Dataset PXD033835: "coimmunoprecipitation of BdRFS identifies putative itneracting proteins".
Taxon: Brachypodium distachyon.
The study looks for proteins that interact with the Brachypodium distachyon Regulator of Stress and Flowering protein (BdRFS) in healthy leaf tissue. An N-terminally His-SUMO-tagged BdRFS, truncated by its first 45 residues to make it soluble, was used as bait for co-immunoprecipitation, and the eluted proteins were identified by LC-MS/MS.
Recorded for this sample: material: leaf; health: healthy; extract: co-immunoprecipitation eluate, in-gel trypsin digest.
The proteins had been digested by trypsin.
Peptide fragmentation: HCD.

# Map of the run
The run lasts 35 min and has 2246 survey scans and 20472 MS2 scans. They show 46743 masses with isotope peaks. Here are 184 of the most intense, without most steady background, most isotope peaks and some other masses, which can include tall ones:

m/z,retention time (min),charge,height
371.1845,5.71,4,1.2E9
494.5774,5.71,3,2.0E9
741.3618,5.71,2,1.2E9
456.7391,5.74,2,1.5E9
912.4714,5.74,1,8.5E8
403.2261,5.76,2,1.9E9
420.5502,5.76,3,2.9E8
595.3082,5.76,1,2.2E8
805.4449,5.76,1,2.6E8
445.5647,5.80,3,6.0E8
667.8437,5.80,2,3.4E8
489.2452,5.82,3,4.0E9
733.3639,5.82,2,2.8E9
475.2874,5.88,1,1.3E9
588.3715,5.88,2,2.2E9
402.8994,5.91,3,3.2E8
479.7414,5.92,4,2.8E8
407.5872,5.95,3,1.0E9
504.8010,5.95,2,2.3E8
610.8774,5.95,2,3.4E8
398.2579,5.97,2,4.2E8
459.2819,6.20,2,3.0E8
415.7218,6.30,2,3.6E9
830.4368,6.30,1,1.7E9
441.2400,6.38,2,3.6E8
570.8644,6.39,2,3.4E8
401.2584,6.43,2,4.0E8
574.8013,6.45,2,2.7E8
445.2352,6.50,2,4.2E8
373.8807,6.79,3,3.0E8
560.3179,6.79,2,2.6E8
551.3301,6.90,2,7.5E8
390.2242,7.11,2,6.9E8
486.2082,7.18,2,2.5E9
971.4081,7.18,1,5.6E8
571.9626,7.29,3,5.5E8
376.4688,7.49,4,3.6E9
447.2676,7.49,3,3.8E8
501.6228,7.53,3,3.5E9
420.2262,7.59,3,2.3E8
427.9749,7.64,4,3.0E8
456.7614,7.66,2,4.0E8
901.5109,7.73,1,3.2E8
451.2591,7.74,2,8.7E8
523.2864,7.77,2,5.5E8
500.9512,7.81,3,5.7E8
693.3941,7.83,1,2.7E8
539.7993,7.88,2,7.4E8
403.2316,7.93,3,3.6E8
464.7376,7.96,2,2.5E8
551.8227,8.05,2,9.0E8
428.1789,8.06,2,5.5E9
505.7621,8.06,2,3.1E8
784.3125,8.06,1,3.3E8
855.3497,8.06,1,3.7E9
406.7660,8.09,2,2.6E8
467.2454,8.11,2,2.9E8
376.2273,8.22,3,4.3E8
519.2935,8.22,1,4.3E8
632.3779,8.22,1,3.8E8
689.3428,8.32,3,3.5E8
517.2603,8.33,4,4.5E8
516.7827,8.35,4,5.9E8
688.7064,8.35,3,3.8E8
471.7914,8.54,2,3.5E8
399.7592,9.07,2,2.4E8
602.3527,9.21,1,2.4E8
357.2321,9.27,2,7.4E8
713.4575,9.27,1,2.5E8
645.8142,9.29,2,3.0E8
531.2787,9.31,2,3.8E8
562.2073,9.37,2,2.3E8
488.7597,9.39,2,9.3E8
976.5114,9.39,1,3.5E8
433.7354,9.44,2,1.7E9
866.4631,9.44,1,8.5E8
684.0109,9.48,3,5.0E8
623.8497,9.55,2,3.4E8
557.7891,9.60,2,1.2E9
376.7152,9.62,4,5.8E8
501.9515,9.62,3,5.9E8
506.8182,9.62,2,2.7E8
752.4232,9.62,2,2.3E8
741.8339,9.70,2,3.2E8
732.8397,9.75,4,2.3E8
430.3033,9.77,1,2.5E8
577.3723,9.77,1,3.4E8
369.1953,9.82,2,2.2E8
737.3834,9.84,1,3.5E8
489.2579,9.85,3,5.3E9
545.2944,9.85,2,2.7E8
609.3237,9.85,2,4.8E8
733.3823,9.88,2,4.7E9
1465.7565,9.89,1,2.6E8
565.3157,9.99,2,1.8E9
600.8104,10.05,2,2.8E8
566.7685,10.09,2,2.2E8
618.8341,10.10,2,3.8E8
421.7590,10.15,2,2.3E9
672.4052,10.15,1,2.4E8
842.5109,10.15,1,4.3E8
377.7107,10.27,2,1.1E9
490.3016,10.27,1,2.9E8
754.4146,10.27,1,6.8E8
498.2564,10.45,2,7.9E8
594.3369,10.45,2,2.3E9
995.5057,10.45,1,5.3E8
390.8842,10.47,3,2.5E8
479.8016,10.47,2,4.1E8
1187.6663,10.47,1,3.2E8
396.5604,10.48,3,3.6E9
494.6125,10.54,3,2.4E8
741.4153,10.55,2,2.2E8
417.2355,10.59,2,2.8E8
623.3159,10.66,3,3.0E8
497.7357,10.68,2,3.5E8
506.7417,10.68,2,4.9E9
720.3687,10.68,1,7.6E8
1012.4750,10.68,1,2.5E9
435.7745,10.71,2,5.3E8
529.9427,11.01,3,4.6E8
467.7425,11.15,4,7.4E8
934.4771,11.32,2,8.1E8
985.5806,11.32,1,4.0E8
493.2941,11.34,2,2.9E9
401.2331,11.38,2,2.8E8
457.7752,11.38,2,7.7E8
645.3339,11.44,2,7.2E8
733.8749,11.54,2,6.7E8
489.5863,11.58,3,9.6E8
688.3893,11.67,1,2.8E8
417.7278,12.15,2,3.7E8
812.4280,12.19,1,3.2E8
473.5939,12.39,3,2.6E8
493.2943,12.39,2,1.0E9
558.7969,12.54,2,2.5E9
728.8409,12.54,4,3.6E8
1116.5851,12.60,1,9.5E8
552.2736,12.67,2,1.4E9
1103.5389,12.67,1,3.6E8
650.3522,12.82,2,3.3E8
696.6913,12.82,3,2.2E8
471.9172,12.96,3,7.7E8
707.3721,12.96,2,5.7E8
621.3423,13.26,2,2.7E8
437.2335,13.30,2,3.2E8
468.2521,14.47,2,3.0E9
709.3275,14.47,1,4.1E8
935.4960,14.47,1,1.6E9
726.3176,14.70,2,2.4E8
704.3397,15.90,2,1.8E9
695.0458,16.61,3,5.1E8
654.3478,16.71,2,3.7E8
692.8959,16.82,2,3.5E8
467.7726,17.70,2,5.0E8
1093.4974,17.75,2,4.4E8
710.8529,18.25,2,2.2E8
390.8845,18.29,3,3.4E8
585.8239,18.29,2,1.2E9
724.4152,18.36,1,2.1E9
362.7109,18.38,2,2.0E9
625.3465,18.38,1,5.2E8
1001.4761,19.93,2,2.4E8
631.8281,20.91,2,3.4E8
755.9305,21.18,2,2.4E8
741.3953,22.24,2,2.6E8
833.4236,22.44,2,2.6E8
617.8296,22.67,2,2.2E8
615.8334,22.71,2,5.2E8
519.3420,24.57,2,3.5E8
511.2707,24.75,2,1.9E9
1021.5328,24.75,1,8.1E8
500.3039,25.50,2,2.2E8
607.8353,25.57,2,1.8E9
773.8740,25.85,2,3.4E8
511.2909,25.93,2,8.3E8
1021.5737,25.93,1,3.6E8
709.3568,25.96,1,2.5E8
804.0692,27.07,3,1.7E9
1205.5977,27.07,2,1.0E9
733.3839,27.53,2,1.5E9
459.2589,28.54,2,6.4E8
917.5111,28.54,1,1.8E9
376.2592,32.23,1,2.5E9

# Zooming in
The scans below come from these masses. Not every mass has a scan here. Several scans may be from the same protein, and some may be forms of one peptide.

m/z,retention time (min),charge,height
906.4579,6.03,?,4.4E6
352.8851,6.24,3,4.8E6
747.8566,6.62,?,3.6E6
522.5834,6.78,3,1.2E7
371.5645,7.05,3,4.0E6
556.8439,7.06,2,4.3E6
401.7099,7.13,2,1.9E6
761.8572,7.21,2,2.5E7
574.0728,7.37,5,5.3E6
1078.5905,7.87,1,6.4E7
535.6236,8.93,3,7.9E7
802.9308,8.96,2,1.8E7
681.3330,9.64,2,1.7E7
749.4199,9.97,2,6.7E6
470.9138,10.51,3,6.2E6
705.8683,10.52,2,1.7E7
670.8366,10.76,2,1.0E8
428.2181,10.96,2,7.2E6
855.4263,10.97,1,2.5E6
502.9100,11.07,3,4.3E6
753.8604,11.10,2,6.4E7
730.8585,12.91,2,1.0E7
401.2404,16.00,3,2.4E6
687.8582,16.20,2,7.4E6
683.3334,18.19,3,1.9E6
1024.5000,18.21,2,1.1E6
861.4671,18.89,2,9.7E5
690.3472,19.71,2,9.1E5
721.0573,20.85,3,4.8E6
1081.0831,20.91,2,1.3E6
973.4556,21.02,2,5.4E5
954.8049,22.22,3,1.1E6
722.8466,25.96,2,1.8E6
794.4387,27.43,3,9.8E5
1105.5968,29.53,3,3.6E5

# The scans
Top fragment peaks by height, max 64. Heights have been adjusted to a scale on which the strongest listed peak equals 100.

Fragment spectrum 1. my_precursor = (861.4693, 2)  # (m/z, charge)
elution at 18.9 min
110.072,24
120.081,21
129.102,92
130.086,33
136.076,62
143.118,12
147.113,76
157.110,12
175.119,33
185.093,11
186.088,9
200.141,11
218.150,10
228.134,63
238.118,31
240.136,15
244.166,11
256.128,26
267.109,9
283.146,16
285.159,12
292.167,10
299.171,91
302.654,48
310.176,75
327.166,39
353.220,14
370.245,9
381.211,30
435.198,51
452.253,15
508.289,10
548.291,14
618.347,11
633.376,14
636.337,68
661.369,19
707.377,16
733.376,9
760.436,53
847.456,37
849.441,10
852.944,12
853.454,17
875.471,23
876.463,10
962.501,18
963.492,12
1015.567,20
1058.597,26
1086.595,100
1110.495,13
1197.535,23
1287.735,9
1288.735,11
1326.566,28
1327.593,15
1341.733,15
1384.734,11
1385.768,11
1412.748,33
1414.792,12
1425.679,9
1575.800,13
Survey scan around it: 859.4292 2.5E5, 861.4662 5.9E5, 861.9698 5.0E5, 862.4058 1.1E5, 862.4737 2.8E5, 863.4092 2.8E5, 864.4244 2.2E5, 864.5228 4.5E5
Assigned peaks: y1-H2O at 129.102, y1-NH3 at 130.086, Y immonium at 136.076, y1 at 147.113, internal-SP at 185.093, internal-SPA-H2O at 238.118, internal-PAA at 240.136, internal-SPA at 256.128, y2-H2O at 292.167, y2 at 310.176, internal-SPAA at 327.166, y3 at 381.211, b3 at 435.198, y4 at 452.253, b9++ at 508.289, b4 at 548.291, a5 at 633.376, y6 at 636.337, b5 at 661.369, y7 at 707.377, b6 at 760.436, b7 at 847.456, precursor-NH3++ at 852.944, y9 at 875.471, y10 at 962.501, b9 at 1015.567, a10 at 1058.597, b10 at 1086.595, y13 at 1287.735, y13 isotope at 1288.735, b13 at 1341.733, y14-H2O at 1384.734, b14 at 1412.748, b15 at 1575.800
What it could be:
- RYDILVSPAAPSAAYK [firm]
Protein: Glutamyl-tRNA(Gln) amidotransferase subunit A, chloroplastic/mitochondrial (LOC100823644, I1J2G9)

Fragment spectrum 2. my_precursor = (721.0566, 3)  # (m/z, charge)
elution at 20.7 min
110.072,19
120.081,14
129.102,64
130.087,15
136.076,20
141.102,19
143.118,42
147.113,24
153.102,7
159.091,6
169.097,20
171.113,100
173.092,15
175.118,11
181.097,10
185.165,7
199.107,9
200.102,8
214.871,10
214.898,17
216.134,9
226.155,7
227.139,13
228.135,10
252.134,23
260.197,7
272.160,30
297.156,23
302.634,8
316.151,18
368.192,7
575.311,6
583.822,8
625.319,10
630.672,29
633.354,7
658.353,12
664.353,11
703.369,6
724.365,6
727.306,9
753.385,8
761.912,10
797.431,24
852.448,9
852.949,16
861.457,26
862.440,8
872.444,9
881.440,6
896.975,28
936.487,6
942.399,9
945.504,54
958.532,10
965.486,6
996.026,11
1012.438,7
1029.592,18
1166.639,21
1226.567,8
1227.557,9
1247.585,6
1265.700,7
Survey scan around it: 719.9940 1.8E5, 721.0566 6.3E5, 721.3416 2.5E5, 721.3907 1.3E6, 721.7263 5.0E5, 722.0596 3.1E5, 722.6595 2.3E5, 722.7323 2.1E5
Assigned peaks: H immonium at 110.072, y1-H2O at 129.102, y1-NH3 at 130.087, internal-PA-CO at 141.102, a2 at 143.118, y1 at 147.113, b2-H2O at 153.102, W immonium at 159.091, internal-PA at 169.097, b2 at 171.113, internal-AT at 173.092, internal-TP-H2O at 181.097, internal-TP at 199.107, internal-AQ at 200.102, internal-NL at 228.135, y2 at 260.197, b3 at 272.160, internal-PAQ at 297.156, internal-PAQA at 368.192, y4 at 575.311, y9++ at 583.822, y16+++ at 630.672, y10++ at 633.354, y17+++ at 664.353, y12-NH3++ at 753.385, y12++ at 761.912, y13++ at 797.431, y14-H2O++ at 852.448, y14-NH3++ at 852.949, y14++ at 861.457, y15++ at 896.975, y16-H2O++ at 936.487, y16++ at 945.504, y7 at 958.532, y17++ at 996.026, y8 at 1029.592, y9 at 1166.639, y10 at 1265.700
What it could be:
- VATPAQAQEVHANLREWLK [firm]
Protein: Triosephosphate isomerase, cytosolic (LOC100842850, I1HC04)

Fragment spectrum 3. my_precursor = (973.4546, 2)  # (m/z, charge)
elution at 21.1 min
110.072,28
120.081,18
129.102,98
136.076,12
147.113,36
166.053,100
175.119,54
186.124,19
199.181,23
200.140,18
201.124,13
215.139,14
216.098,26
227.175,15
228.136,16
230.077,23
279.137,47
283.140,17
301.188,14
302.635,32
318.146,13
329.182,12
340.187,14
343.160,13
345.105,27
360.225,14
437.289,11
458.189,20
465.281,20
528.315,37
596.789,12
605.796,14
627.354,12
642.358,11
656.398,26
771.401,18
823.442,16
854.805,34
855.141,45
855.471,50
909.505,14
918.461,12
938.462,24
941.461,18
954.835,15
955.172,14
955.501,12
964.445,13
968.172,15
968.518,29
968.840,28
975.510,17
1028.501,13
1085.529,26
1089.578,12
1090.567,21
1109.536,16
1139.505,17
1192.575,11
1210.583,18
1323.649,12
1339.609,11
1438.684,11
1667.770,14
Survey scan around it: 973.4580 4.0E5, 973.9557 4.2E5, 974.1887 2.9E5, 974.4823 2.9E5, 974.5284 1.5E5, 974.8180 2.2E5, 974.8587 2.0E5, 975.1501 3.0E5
Assigned peaks: nothing assigned
What it could be: not identified

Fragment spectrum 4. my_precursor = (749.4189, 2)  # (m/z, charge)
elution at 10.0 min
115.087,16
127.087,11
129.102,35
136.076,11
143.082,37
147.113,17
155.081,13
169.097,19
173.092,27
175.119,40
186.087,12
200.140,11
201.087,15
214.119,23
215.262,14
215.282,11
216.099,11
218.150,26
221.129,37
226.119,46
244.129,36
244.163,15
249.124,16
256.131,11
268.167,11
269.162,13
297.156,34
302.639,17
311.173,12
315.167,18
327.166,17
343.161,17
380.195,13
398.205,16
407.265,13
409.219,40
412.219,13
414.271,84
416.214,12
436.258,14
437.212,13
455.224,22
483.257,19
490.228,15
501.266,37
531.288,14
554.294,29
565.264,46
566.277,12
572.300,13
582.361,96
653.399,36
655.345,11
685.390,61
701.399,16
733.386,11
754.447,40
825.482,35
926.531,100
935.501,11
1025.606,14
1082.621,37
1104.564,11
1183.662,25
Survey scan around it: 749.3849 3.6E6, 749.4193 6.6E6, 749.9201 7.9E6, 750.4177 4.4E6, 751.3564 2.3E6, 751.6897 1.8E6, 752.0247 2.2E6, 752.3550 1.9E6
Assigned peaks: a2 at 115.087, y1-H2O at 129.102, b2 at 143.082, y1 at 147.113, internal-AT-H2O at 155.081, internal-AP at 169.097, internal-AT at 173.092, y2-H2O at 200.140, y2 at 218.150, b3-H2O at 226.119, b3 at 244.129, internal-APV at 268.167, b4-H2O at 297.156, b4 at 315.167, b5-H2O at 398.205, y4 at 414.271, b5 at 416.214, internal-PAPVA at 436.258, b6-H2O at 455.224, b7-H2O at 554.294, b7 at 572.300, y6 at 582.361, y7 at 653.399, b8-H2O at 655.345, y8 at 754.447, y9 at 825.482, y10 at 926.531, y11 at 1025.606, y12 at 1082.621, y13 at 1183.662
What it could be:
- AATATGVTATAPAPVAK [firm]
Protein: Activator of Hsp90 ATPase AHSA1-like N-terminal domain-containing protein (LOC100826260, I1I7P7)

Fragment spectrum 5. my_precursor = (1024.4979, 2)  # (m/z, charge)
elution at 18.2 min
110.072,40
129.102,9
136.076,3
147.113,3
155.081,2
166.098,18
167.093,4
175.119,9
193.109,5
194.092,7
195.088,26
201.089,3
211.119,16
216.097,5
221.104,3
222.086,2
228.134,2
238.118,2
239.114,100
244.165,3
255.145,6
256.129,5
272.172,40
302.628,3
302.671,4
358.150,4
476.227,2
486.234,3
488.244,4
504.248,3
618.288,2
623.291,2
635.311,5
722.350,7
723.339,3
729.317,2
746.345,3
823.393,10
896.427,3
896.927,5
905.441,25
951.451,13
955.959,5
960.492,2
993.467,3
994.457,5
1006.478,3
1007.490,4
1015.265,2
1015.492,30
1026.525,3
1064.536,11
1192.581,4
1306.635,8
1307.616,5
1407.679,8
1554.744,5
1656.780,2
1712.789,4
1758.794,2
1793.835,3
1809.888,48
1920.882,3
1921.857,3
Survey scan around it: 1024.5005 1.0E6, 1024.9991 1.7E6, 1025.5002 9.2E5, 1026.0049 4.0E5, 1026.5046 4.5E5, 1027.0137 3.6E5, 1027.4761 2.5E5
Assigned peaks: H immonium at 110.072, internal-PG at 155.081, y1 at 175.119, a2 at 211.119, internal-TN at 216.097, b2-H2O at 221.104, internal-TPG-H2O at 238.118, b2 at 239.114, y2-NH3 at 255.145, internal-TPG at 256.129, y2 at 272.172, b5-H2O at 476.227, y4 at 488.244, internal-PGTFT at 504.248, y5-NH3 at 618.288, b6-H2O at 623.291, y5 at 635.311, y6 at 722.350, y7 at 823.393, y16-H2O++ at 896.427, y16-NH3++ at 896.927, y16++ at 905.441, y8 at 951.451, y17++ at 955.959, precursor-H2O++ at 1015.492, y9 at 1064.536, y10 at 1192.581, y11 at 1306.635, y12 at 1407.679, y13 at 1554.744, b16-H2O at 1758.794, y16 at 1809.888
What it could be:
- HTPGTFTNQLQTSFSEPR [firm]
Protein: a variant or close relative of Small ribosomal subunit protein uS2 (LOC100821789, I1GT43)

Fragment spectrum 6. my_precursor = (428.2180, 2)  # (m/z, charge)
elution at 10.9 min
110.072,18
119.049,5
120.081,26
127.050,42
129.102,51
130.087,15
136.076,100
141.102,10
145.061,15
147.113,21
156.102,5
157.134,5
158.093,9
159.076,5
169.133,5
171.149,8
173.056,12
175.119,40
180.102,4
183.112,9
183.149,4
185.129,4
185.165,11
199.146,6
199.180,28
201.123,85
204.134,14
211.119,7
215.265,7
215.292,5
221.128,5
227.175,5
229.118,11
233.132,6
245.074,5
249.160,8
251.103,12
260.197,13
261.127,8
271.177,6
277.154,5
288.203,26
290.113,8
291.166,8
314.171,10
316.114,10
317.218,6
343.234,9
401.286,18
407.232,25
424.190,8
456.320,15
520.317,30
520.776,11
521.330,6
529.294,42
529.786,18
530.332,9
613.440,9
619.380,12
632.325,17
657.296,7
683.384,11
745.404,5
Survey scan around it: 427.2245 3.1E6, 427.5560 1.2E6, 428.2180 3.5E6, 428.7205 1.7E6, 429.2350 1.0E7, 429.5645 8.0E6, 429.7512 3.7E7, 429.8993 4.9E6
Assigned peaks: y1-H2O at 129.102, y1-NH3 at 130.087, Y immonium at 136.076, a2 at 145.061, y1 at 147.113, b2 at 173.056, y2 at 260.197, y3-CH4SO at 343.234, y3 at 407.232, internal-YLM[+15.9949] at 424.190, y4-CH4SO at 456.320, y4 at 520.317, y5-CH4SO at 619.380, y5 at 683.384
What it could be:
- GDYLM[+15.9949]IK [firm]
Protein: Ribosomal protein L3 (BRADI_4g24610v3, I1IN75)

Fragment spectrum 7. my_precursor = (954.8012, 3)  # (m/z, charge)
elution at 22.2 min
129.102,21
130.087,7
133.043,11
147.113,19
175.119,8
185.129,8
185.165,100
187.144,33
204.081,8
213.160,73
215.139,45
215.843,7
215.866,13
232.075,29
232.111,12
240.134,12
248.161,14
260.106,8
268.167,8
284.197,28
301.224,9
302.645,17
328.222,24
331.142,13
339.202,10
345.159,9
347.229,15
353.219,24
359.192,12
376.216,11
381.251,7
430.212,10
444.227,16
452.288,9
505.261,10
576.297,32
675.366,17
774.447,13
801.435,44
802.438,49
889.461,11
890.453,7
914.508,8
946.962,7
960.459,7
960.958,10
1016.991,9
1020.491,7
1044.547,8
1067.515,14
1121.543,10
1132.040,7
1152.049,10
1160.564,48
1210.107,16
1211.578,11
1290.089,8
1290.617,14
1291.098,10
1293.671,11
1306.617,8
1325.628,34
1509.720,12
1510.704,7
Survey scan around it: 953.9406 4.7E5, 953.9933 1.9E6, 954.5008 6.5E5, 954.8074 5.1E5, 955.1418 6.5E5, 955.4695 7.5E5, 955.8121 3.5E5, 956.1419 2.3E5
Assigned peaks: y1-H2O at 129.102, y1-NH3 at 130.087, C(cam) immonium at 133.043, y1 at 147.113, internal-IA at 185.129, a2 at 185.165, internal-TL-CO at 187.144, internal-AC[+57.0215]-CO at 204.081, b2 at 213.160, internal-TL at 215.139, internal-AC[+57.0215] at 232.075, internal-C[+57.0215]V-CO at 232.111, y2 at 248.161, internal-C[+57.0215]V at 260.106, b3 at 284.197, internal-AC[+57.0215]V at 331.142, internal-IAC[+57.0215] at 345.159, y3-NH3 at 359.192, y3 at 376.216, b4 at 444.227, y4 at 505.261, y5 at 576.297, y6 at 675.366, y7 at 774.447, y8 at 889.461, y17++ at 960.459, y17++ isotope at 960.958, y18++ at 1016.991, y9 at 1020.491, y19++ at 1067.515, y10 at 1121.543, y20++ at 1132.040, y21-NH3++ at 1152.049, y21++ at 1160.564, y22++ at 1210.107, y23++ at 1290.089, y12 at 1306.617, y24++ at 1325.628
What it could be:
- VIAC[+57.0215]VGETLEQREAGQTMDVVAEQTK [firm]
Protein: Triosephosphate isomerase, cytosolic (LOC100842850, I1HC04)

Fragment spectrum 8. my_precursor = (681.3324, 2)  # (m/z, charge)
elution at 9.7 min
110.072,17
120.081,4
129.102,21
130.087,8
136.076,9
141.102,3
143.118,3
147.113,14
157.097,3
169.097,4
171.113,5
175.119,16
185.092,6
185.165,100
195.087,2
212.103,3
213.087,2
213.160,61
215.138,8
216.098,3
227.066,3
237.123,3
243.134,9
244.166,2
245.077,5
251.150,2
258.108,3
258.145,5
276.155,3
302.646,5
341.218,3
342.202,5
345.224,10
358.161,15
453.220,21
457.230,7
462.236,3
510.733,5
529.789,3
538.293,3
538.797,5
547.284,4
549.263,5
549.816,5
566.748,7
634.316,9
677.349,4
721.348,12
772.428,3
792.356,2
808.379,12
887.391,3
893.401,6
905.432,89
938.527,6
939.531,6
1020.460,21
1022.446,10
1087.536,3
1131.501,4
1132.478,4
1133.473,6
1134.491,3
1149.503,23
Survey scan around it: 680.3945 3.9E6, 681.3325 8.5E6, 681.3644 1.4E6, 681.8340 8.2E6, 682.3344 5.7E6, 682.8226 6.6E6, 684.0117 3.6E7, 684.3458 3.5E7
Assigned peaks: internal-AV-CO at 143.118, internal-PS-CO at 157.097, internal-AV at 171.113, y1 at 175.119, internal-PS at 185.092, a2 at 185.165, internal-DP at 213.087, b2 at 213.160, internal-LE-CO at 215.138, internal-ED-H2O at 227.066, internal-LE at 243.134, internal-ED at 245.077, b3 at 342.202, y3 at 345.224, internal-LED at 358.161, y9++ at 453.220, b4 at 457.230, y10++ at 510.733, y5 at 547.284, y6 at 634.316, y7 at 721.348, y8 at 808.379, y9 at 905.432, y10 at 1020.460, y11-H2O at 1131.501, y11-NH3 at 1132.478, y11 at 1149.503
What it could be:
- VLEDPSSSSDAVR [firm]
Protein: PCI domain-containing protein (LOC100826582, I1H4H3)

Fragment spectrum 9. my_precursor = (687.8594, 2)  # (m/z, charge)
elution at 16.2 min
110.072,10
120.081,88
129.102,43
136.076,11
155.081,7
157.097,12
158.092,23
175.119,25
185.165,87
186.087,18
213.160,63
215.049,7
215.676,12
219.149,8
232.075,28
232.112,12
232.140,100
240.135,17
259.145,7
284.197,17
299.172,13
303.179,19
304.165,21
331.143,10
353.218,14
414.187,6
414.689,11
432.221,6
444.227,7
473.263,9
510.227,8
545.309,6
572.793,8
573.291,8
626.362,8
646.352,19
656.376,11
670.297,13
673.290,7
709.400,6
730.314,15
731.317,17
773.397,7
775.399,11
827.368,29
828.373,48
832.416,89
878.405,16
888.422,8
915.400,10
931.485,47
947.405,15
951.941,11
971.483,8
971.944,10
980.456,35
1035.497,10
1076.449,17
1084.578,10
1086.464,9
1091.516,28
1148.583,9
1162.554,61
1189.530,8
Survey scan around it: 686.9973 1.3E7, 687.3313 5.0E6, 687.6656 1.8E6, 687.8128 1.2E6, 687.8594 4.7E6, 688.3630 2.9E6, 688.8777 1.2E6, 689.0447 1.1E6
Relative to scan 7, this peptide measures about 1487.68 Da lighter. Recurring here: that scan's b2, b3 and b4.
Assigned peaks: y1-NH3 at 158.092, y1 at 175.119, a2 at 185.165, b2 at 213.160, b3 at 284.197, y2 at 303.179, internal-AC[+57.0215]V at 331.143, y3 at 432.221, b4 at 444.227, y4 at 545.309, y5 at 646.352, y6 at 775.399, y7 at 832.416, y8 at 931.485, y9 at 1091.516, y10 at 1162.554
What it could be:
- VIAC[+57.0215]VGETLEQR [firm]
Protein: Triosephosphate isomerase, cytosolic (LOC100842850, I1HC04)
Probably mixed in: VGFVFREHGNSPGYYDGR (3+), giving b2 at 157.097, y2 at 232.140, b3 at 304.165, y5 at 673.290, y6 at 730.314, y7 at 827.368

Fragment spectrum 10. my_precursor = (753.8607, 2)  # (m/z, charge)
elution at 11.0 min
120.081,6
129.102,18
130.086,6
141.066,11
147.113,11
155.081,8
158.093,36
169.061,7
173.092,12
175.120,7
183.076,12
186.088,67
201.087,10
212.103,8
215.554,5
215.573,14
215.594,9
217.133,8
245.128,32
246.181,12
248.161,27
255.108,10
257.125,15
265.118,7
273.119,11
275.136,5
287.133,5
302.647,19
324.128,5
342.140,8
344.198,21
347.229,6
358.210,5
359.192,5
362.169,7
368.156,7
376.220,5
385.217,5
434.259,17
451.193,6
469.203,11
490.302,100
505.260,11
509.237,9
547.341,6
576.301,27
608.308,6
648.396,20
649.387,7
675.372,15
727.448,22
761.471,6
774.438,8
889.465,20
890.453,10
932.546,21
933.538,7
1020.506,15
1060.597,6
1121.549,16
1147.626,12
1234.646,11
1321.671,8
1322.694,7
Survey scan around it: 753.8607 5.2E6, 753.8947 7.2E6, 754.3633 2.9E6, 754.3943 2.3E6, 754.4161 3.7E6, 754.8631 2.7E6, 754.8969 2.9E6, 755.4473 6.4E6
Compared with scan 7, the neutral mass is about 1355.67 Da lighter. Recurring here: scan 7's y3, y4, y5, y6, y7, y8, y9 and y10.
Assigned peaks: y1-H2O at 129.102, y1-NH3 at 130.086, y1 at 147.113, a2 at 173.092, b2-H2O at 183.076, b2 at 201.087, y2 at 248.161, internal-AGQ at 257.125, y3-H2O at 358.210, y3-NH3 at 359.192, b4-H2O at 368.156, y3 at 376.220, b5-H2O at 469.203, y4 at 505.260, y5 at 576.301, y6 at 675.372, y7 at 774.438, y8 at 889.465, y9 at 1020.506, y10 at 1121.549
What it could be:
- EAGQTMDVVAEQTK [firm]
Protein: Triosephosphate isomerase, cytosolic (LOC100842850, I1HC04)
Probably mixed in: NASSSQGNITLSVTK (2+), giving b2 at 186.088, b3 at 273.119, y3 at 347.229, y4 at 434.259, y6 at 648.396, y9 at 932.546, y10 at 1060.597

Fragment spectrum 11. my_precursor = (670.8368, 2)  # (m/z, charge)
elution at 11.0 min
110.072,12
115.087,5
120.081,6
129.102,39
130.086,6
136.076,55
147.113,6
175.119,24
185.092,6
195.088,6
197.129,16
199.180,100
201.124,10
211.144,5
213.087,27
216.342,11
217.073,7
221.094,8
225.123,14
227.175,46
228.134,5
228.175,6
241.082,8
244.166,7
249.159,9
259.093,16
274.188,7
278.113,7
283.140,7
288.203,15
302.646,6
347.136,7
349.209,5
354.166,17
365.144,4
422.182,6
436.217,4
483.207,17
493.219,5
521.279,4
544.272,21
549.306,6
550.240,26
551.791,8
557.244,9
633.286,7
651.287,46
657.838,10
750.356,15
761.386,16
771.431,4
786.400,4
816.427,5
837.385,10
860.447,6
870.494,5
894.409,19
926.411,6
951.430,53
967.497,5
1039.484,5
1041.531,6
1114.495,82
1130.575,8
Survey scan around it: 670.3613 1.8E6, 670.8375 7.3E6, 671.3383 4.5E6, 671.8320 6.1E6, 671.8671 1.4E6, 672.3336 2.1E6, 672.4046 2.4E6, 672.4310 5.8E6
Assigned peaks: Y immonium at 136.076, y1 at 175.119, a2 at 199.180, internal-VT at 201.124, internal-YG at 221.094, b2 at 227.175, internal-YGG at 278.113, internal-YGGS at 365.144, y3 at 422.182, y4 at 493.219, y5 at 550.240, y6 at 651.287, y7 at 750.356, y8 at 837.385, y9 at 894.409, y10 at 951.430, y11 at 1114.495
What it could be:
- IIYGGSVTGASC[+57.0215]R [firm]
Protein: Triosephosphate isomerase, cytosolic (LOC100842850, I1HC04)

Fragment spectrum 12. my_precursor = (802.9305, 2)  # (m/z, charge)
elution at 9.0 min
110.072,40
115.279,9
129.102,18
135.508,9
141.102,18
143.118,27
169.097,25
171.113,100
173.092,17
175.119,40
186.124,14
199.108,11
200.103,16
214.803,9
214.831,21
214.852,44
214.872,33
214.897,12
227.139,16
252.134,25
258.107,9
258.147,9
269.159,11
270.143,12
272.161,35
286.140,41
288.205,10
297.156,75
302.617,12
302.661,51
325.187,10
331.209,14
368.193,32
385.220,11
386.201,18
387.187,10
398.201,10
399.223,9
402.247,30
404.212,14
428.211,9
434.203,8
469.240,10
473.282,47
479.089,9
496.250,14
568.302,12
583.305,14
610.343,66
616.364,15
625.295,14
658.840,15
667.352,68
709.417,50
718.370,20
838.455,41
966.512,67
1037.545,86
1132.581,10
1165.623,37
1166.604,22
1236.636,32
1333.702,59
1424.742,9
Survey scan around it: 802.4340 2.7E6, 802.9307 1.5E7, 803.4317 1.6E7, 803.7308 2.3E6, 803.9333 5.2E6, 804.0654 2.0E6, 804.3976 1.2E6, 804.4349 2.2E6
Against scan 2, this peptide measures about 556.30 Da lighter. Shared peaks include scan 2's b2 and b3. Moved by the same mass, divided by the ion's charge: that scan's y8 to 473.282 (y4 here), y9 to 610.343 (y5 here), y14++ to 583.305 (y10++ here), y16++ to 667.352 (y12++ here).
Assigned peaks: H immonium at 110.072, internal-PA-CO at 141.102, a2 at 143.118, internal-PA at 169.097, b2 at 171.113, internal-AT at 173.092, y1 at 175.119, internal-TP at 199.108, internal-AQ at 200.103, internal-QE at 258.107, b3 at 272.161, y2 at 288.205, internal-PAQ at 297.156, internal-PAQA at 368.193, y3-NH3 at 385.220, internal-TPAQ at 398.201, y3 at 402.247, y4 at 473.282, internal-PAQAQ at 496.250, b6 at 568.302, y10++ at 583.305, y5 at 610.343, internal-PAQAQE at 625.295, y12-NH3++ at 658.840, y12++ at 667.352, y6 at 709.417, y7 at 838.455, y8 at 966.512, y9 at 1037.545, b11 at 1132.581, y10 at 1165.623, y11 at 1236.636, y12 at 1333.702
What it could be:
- VATPAQAQEVHANLR [firm]
Protein: Triosephosphate isomerase, cytosolic (LOC100842850, I1HC04)

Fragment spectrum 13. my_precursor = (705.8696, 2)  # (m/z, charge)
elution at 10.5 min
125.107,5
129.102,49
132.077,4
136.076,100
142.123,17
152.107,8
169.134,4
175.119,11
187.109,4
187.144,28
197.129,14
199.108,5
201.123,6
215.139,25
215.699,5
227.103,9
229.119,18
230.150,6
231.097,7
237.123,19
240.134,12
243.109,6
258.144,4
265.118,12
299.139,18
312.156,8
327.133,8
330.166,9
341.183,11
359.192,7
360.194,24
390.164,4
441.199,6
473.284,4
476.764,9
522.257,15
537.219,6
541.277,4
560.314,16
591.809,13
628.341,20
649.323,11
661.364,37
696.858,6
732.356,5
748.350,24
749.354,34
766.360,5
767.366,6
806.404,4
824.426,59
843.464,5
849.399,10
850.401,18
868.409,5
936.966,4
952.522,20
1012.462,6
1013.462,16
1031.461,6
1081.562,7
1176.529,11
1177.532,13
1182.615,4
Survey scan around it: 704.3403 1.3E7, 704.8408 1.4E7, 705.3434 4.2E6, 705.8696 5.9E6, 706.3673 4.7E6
Assigned peaks: Y immonium at 136.076, y1 at 175.119, a2 at 201.123, b2 at 229.119, internal-EK-CO at 230.150, internal-TE at 231.097, internal-YT-CO at 237.123, internal-EK-H2O at 240.134, internal-EK at 258.144, internal-YT at 265.118, b3-H2O at 312.156, b3 at 330.166, internal-TEK-H2O at 341.183, internal-TEK at 359.192, b4-H2O at 441.199, y4 at 473.284, y8++ at 476.764, internal-TEKY at 522.257, y5 at 560.314, y10++ at 591.809, y11++ at 649.323, y6 at 661.364, precursor-H2O++ at 696.858, b6-H2O at 732.356, y7 at 824.426, y8 at 952.522, y9 at 1081.562, y10 at 1182.615
What it could be:
- IDTEKYTSIANR [firm]
Protein: Thioredoxin domain-containing protein (LOC100826016, I1HVG4)

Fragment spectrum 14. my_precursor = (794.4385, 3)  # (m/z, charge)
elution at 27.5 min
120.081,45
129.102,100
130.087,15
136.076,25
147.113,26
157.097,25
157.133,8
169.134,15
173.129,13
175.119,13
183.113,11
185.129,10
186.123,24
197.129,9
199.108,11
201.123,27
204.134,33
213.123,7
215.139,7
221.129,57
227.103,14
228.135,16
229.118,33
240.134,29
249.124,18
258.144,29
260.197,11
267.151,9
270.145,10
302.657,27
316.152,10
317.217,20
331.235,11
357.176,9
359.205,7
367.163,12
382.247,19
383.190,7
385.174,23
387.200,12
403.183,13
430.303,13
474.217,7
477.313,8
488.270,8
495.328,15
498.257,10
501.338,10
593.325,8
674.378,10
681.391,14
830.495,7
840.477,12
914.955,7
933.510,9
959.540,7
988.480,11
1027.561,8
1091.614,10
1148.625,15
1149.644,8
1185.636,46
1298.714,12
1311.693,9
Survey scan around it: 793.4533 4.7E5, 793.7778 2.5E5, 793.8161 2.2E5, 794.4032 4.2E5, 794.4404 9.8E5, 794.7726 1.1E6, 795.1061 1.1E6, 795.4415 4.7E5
Assigned peaks: y1-H2O at 129.102, y1-NH3 at 130.087, y1 at 147.113, a2 at 201.123, b2 at 229.118, y2 at 260.197, b3 at 316.152, y3 at 331.235, internal-DAVA at 357.176, internal-PVGK at 382.247, internal-ADPV at 383.190, b4-H2O at 385.174, b4 at 403.183, y4 at 430.303, internal-PVGKL at 495.328, b5-H2O at 498.257, y5 at 501.338, y11++ at 593.325, y8 at 830.495, y16++ at 840.477, y18++ at 933.510, y9 at 959.540, y11 at 1185.636, y12 at 1298.714
What it could be:
- LDSSIADPVGKLPEETLDAVALK [firm]
Protein: L-ascorbate peroxidase (LOC100828614, I1I8K4)

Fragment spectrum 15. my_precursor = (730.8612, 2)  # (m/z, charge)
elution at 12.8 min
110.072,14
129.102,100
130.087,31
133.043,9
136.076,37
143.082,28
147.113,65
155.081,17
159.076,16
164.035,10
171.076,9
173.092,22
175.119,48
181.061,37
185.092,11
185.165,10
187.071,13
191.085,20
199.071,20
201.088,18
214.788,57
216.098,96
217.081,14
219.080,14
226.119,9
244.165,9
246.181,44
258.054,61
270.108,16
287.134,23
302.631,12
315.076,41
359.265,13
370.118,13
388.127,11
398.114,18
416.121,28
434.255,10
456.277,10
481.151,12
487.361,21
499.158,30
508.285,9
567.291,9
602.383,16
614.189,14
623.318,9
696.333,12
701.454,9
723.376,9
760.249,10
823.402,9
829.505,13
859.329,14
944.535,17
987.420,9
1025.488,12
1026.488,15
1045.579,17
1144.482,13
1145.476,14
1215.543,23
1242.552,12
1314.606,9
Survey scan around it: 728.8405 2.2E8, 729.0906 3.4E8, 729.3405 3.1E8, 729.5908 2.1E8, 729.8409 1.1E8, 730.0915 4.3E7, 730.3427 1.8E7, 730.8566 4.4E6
Assigned peaks: y1-H2O at 129.102, y1-NH3 at 130.087, a1 at 133.043, y1 at 147.113, y2 at 246.181, b2 at 258.054, b3 at 315.076, y3 at 359.265, a4 at 388.127, b4-H2O at 398.114, b4 at 416.121, y4 at 487.361, b5-H2O at 499.158, y5 at 602.383, b6-H2O at 614.189, y6 at 701.454, b7 at 760.249, y7 at 829.505, b8 at 859.329, y8 at 944.535, y9 at 1045.579, b11 at 1215.543, b12 at 1314.606
What it could be:
- C[+57.0215]N[-17.0265]GTTDQVDKIVK [fair]
Protein: Triosephosphate isomerase, cytosolic (LOC100842850, I1HC04), if the peptide is right

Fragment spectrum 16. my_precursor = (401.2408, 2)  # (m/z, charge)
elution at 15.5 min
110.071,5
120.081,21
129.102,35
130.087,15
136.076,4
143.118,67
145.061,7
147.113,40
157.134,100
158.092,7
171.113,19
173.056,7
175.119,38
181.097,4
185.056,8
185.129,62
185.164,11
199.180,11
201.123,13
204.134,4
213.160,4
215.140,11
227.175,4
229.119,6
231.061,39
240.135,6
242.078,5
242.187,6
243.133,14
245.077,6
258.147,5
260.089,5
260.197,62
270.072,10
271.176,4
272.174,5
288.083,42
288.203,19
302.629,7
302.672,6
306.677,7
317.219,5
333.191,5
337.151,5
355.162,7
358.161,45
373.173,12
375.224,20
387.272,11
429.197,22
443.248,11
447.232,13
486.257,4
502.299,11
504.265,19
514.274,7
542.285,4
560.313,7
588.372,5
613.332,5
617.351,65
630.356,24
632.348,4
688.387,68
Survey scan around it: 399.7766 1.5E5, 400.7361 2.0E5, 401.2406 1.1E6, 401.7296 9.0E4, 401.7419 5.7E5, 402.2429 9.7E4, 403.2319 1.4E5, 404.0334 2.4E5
Assigned peaks: y1-H2O at 129.102, y1-NH3 at 130.087, y1 at 147.113, a2 at 157.134, b2 at 185.129, internal-DI-CO at 201.123, internal-LE-CO at 215.140, internal-DI at 229.119, y2-H2O at 242.187, internal-LE at 243.133, internal-ED at 245.077, y2 at 260.197, internal-LED at 358.161, y3 at 375.224, internal-ALED at 429.197, y4-H2O at 486.257, y4 at 504.265, b5 at 542.285, y5 at 617.351, y6 at 688.387
What it could be:
- LALEDIK [firm]
Protein: Ribosomal protein L3 (BRADI_4g24610v3, I1IN75)

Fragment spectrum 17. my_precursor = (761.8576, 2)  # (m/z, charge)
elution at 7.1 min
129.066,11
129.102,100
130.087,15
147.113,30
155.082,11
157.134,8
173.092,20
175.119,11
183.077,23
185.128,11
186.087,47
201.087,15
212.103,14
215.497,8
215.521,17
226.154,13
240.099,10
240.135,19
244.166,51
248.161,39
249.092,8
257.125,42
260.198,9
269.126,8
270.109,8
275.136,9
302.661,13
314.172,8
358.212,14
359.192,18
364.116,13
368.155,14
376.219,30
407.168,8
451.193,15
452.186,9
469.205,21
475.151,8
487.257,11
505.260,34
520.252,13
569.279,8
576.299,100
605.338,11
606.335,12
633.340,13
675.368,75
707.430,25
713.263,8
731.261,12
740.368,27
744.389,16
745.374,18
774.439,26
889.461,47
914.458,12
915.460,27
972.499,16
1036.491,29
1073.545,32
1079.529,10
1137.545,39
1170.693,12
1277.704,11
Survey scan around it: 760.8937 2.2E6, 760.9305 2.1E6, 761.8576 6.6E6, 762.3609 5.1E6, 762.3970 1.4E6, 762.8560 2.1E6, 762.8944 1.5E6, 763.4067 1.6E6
Compared with scan 10, this peptide measures about 15.99 Da heavier. The peaks in common include scan 10's y1, y2, y3, y4, y5, y6, y7 and y8. Shifted by that mass: scan 10's y9 to 1036.491, y10 to 1137.545.
Assigned peaks: internal-AG at 129.066, y1-H2O at 129.102, y1-NH3 at 130.087, y1 at 147.113, a2 at 173.092, b2-H2O at 183.077, internal-GQ at 186.087, b2 at 201.087, b3-H2O at 240.099, y2 at 248.161, internal-TM[+15.9949] at 249.092, internal-AGQ at 257.125, internal-DVV at 314.172, y3-H2O at 358.212, y3-NH3 at 359.192, internal-TM[+15.9949]D at 364.116, b4-H2O at 368.155, y3 at 376.219, b5-H2O at 469.205, y4 at 505.260, y10++ at 569.279, y5 at 576.299, y6 at 675.368, b7-H2O at 731.261, y7 at 774.439, y8 at 889.461, y9-CH4SO at 972.499, y9 at 1036.491, y10-CH4SO at 1073.545, y10 at 1137.545
What it could be:
- EAGQTM[+15.9949]DVVAEQTK [firm]
Protein: Triosephosphate isomerase, cytosolic (LOC100842850, I1HC04)

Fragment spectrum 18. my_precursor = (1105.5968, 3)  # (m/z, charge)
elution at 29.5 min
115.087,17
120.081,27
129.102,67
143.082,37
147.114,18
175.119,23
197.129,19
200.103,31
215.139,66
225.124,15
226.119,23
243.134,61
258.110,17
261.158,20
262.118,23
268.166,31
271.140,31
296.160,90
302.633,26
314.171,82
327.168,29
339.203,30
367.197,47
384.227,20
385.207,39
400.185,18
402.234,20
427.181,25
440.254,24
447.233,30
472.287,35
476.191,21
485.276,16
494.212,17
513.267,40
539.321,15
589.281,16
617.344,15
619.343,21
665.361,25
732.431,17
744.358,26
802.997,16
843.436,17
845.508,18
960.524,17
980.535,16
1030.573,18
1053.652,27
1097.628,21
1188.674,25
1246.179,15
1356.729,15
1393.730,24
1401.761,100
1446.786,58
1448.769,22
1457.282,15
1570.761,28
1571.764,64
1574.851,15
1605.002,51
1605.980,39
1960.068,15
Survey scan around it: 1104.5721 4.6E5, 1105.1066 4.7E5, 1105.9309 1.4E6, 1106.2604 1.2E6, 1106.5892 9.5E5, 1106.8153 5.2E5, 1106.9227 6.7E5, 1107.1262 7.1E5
Assigned peaks: internal-AA-CO at 115.087, F immonium at 120.081, y1-H2O at 129.102, internal-AA at 143.082, y1 at 147.114, internal-AQ at 200.103, a2 at 215.139, b2-H2O at 225.124, internal-QP at 226.119, b2 at 243.134, internal-FL at 261.158, internal-AAQ at 271.140, b3-H2O at 296.160, b3 at 314.171, b4-H2O at 367.197, internal-LAAQ at 384.227, b4 at 385.207, internal-PDVD at 427.181, a5 at 485.276, b5 at 513.267, y6 at 619.343, y7 at 732.431, y8 at 845.508, y9 at 960.524, y19++ at 980.535, y23++ at 1188.674, y24++ at 1246.179, y27++ at 1401.761, y13 at 1446.786, y28-NH3++ at 1457.282, y14 at 1574.851, y19 at 1960.068
What it could be:
- ELAAQPDVDGFLVGGASLKPEFIDIINSATVK [good]
Protein: Triosephosphate isomerase, cytosolic (LOC100842850, I1HC04)

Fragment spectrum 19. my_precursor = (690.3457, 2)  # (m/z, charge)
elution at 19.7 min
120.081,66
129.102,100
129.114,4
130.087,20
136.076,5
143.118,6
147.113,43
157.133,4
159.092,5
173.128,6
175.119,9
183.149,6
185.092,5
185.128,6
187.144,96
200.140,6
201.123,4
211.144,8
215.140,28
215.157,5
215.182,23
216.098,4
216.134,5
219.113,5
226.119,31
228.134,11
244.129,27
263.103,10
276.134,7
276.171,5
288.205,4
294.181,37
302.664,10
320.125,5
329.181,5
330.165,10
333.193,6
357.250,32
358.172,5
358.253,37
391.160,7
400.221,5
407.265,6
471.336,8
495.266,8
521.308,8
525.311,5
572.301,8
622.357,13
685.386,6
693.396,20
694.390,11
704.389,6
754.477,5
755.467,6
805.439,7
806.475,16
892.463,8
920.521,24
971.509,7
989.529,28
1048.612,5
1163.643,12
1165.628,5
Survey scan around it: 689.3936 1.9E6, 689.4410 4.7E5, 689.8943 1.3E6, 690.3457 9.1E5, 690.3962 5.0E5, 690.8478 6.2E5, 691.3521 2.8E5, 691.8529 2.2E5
Assigned peaks: F immonium at 120.081, R immonium at 129.114, y1 at 175.119, b3 at 276.134, y2 at 288.205, b4 at 391.160, y3-NH3 at 400.221, y9++ at 495.266, y6 at 704.389, y7 at 805.439, y8 at 892.463, y9-H2O at 971.509, y9 at 989.529
What it could be:
- AGFDPSTSSLEIR [good]
Protein: pyridoxal kinase (LOC100842691, A0A0Q3EEA6)
Probably mixed in: TLDKNLATNLFK (2+), giving y1 at 147.113, b2 at 215.140, y2 at 294.181, b3 at 330.165, y3 at 407.265, y4 at 521.308, b5 at 572.301, y5 at 622.357, b6 at 685.386, y6 at 693.396, y7 at 806.475, y8 at 920.521, y9 at 1048.612, y10 at 1163.643

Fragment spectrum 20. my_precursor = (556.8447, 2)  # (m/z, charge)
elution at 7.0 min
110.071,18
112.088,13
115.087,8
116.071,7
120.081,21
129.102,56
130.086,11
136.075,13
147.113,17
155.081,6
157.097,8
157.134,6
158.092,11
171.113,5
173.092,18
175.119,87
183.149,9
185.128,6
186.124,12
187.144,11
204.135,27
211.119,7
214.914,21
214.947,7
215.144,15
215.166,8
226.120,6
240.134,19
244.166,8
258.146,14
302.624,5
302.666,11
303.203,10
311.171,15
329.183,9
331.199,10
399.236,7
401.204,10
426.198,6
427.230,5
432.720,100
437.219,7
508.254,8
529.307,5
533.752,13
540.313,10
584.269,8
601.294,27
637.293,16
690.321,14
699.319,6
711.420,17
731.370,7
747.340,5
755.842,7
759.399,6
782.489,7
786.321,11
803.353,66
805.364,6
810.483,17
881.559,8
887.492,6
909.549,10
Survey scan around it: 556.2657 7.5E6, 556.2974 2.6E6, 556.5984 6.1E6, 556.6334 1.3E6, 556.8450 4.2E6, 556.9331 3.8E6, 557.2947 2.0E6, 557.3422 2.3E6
Assigned peaks: R-NH3 immonium at 112.088, y1-H2O at 129.102, y1-NH3 at 130.086, y1 at 147.113, y2-H2O at 186.124, y2 at 204.135, y3 at 303.203, b3 at 399.236, b7 at 711.420, a8 at 782.489, b8 at 810.483, a9 at 881.559, b9 at 909.549
What it could be:
- LREAGAIVVGK [good]
Protein: Glutamyl-tRNA(Gln) amidotransferase subunit A, chloroplastic/mitochondrial (LOC100823644, I1J2G9)

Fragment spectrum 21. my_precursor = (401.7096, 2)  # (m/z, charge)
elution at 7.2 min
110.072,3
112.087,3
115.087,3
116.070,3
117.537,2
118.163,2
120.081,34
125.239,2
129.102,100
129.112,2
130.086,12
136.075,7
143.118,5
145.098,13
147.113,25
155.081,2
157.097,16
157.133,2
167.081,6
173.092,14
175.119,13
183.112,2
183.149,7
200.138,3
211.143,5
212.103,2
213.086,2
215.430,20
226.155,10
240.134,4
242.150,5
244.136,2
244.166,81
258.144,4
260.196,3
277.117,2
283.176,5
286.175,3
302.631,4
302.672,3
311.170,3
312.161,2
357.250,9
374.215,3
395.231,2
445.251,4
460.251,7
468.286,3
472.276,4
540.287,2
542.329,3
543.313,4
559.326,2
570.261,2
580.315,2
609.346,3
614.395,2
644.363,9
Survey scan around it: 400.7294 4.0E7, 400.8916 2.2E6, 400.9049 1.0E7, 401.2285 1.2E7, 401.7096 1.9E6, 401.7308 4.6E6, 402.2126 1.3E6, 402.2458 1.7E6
Assigned peaks: nothing assigned
What it could be: unknown

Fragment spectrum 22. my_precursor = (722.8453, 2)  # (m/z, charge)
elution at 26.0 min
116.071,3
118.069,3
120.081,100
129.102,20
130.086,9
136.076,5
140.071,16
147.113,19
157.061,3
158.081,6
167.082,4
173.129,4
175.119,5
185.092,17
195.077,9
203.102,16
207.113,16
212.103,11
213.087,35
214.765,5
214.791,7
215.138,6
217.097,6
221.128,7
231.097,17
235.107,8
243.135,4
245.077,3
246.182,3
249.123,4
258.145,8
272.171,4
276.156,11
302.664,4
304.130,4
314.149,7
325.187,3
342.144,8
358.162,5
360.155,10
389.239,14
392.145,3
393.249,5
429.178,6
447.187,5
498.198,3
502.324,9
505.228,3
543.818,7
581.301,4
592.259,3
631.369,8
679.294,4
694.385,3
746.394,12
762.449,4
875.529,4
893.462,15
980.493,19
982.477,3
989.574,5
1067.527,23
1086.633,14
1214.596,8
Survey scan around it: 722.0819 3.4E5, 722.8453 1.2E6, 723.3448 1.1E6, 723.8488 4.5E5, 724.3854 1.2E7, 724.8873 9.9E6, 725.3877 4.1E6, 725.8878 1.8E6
Assigned peaks: F immonium at 120.081, y1-H2O at 129.102, y1-NH3 at 130.086, y1 at 147.113, a2 at 203.102, internal-FS-CO at 207.113, b2-H2O at 213.087, internal-EL-CO at 215.138, internal-FS-H2O at 217.097, internal-TF-CO at 221.128, b2 at 231.097, internal-FS at 235.107, internal-EL at 243.135, internal-DE at 245.077, internal-TF at 249.123, y2-H2O at 258.145, y2 at 276.156, internal-DEL at 358.162, b3-H2O at 360.155, y3 at 389.239, internal-FDE at 392.145, b4-H2O at 447.187, y4 at 502.324, internal-FDEL at 505.228, y5 at 631.369, y6 at 746.394, y7 at 893.462, y8 at 980.493, y9 at 1067.527, y10 at 1214.596
What it could be:
- ETFSSFDELLEK [firm]
Protein: Thioredoxin domain-containing protein (LOC100826016, I1HVG4)

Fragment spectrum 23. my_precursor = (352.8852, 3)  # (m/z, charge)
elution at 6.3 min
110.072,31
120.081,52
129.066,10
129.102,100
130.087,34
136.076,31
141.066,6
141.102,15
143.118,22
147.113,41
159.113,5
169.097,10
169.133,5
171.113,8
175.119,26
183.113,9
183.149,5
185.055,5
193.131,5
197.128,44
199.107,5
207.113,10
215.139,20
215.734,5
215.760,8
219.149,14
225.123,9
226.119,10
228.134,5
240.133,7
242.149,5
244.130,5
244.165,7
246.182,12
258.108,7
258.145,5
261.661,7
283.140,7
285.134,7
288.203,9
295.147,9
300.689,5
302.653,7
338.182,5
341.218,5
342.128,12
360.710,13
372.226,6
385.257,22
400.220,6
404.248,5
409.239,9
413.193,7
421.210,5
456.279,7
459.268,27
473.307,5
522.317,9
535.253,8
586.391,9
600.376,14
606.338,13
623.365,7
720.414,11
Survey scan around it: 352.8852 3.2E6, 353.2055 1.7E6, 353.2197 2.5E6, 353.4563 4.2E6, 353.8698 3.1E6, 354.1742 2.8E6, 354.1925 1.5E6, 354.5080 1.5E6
Assigned peaks: y1-H2O at 129.102, y1-NH3 at 130.087, y1 at 147.113, b2 at 228.134, y2 at 246.182, y4-NH3 at 456.279, y4 at 473.307, y5 at 586.391
What it could be:
- LNDKIQVVK [good]
Protein: Thioredoxin domain-containing protein (LOC100826016, I1HVG4)
Probably mixed in: ELPPTHPIR (3+), giving y1 at 175.119, y2 at 288.203, y3 at 385.257, y4 at 522.317, y5 at 623.365, y6 at 720.414

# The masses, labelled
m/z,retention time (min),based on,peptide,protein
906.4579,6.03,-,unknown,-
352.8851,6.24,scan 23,LNDKIQVVK,Thioredoxin domain-containing protein (I1HVG4)
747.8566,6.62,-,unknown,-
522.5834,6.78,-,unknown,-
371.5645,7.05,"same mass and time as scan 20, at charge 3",LREAGAIVVGK,"Glutamyl-tRNA(Gln) amidotransferase subunit A, chloroplastic/mitochondrial (I1J2G9)"
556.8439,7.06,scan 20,LREAGAIVVGK,"Glutamyl-tRNA(Gln) amidotransferase subunit A, chloroplastic/mitochondrial (I1J2G9)"
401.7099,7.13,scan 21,unknown,-
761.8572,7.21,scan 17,EAGQTM[+15.9949]DVVAEQTK,"Triosephosphate isomerase, cytosolic (I1HC04)"
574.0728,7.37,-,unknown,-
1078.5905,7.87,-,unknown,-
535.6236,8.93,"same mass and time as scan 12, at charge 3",VATPAQAQEVHANLR,"Triosephosphate isomerase, cytosolic (I1HC04)"
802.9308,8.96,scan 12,VATPAQAQEVHANLR,"Triosephosphate isomerase, cytosolic (I1HC04)"
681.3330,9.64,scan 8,VLEDPSSSSDAVR,PCI domain-containing protein (I1H4H3)
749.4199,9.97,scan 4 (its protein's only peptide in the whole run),AATATGVTATAPAPVAK,Activator of Hsp90 ATPase AHSA1-like N-terminal domain-containing protein (I1I7P7) (rests on one peptide)
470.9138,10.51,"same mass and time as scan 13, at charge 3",IDTEKYTSIANR,Thioredoxin domain-containing protein (I1HVG4)
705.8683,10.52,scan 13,IDTEKYTSIANR,Thioredoxin domain-containing protein (I1HVG4)
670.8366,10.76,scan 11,IIYGGSVTGASC[+57.0215]R,"Triosephosphate isomerase, cytosolic (I1HC04)"
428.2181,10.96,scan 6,GDYLM[+15.9949]IK,Ribosomal protein L3 (I1IN75)
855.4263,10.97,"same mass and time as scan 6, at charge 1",GDYLM[+15.9949]IK,Ribosomal protein L3 (I1IN75)
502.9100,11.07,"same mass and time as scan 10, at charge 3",EAGQTMDVVAEQTK,"Triosephosphate isomerase, cytosolic (I1HC04)"
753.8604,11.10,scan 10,EAGQTMDVVAEQTK,"Triosephosphate isomerase, cytosolic (I1HC04)"
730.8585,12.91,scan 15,C[+57.0215]N[-17.0265]GTTDQVDKIVK (uncertain),"Triosephosphate isomerase, cytosolic (I1HC04), if the peptide is right"
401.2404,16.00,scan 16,LALEDIK,Ribosomal protein L3 (I1IN75)
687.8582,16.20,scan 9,VIAC[+57.0215]VGETLEQR,"Triosephosphate isomerase, cytosolic (I1HC04)"
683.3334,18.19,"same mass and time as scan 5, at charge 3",HTPGTFTNQLQTSFSEPR,a variant or close relative of Small ribosomal subunit protein uS2 (I1GT43)
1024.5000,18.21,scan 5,HTPGTFTNQLQTSFSEPR,a variant or close relative of Small ribosomal subunit protein uS2 (I1GT43)
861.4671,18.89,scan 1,RYDILVSPAAPSAAYK,"Glutamyl-tRNA(Gln) amidotransferase subunit A, chloroplastic/mitochondrial (I1J2G9)"
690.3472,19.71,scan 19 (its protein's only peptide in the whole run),AGFDPSTSSLEIR,pyridoxal kinase (A0A0Q3EEA6) (rests on one peptide)
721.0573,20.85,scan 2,VATPAQAQEVHANLREWLK,"Triosephosphate isomerase, cytosolic (I1HC04)"
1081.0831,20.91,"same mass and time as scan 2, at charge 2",VATPAQAQEVHANLREWLK,"Triosephosphate isomerase, cytosolic (I1HC04)"
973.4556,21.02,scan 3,unknown,-
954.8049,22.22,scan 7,VIAC[+57.0215]VGETLEQREAGQTMDVVAEQTK,"Triosephosphate isomerase, cytosolic (I1HC04)"
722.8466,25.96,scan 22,ETFSSFDELLEK,Thioredoxin domain-containing protein (I1HVG4)
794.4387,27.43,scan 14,LDSSIADPVGKLPEETLDAVALK,L-ascorbate peroxidase (I1I8K4)
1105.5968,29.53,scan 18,ELAAQPDVDGFLVGGASLKPEFIDIINSATVK,"Triosephosphate isomerase, cytosolic (I1HC04)"

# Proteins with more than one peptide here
- Scans 1 and 20: 2 peptides of Glutamyl-tRNA(Gln) amidotransferase subunit A, chloroplastic/mitochondrial (LOC100823644, I1J2G9). These scans cover residues 154-164 and 444-459 of its 542 residues.
- Scans 2, 7, 9, 10, 11, 12, 17 and 18: 7 peptides of Triosephosphate isomerase, cytosolic (LOC100842850, I1HC04). These scans cover residues 124-149, 176-194 and 207-251 of its 253 residues. Scan 15 may belong here too.
- Scans 6 and 16: 2 peptides of Ribosomal protein L3 (BRADI_4g24610v3, I1IN75). These scans cover residues 323-329 and 353-359 of its 389 residues.
- Scans 13, 22 and 23: 3 peptides of Thioredoxin domain-containing protein (LOC100826016, I1HVG4). These scans cover residues 62-73 and 104-124 of its 166 residues.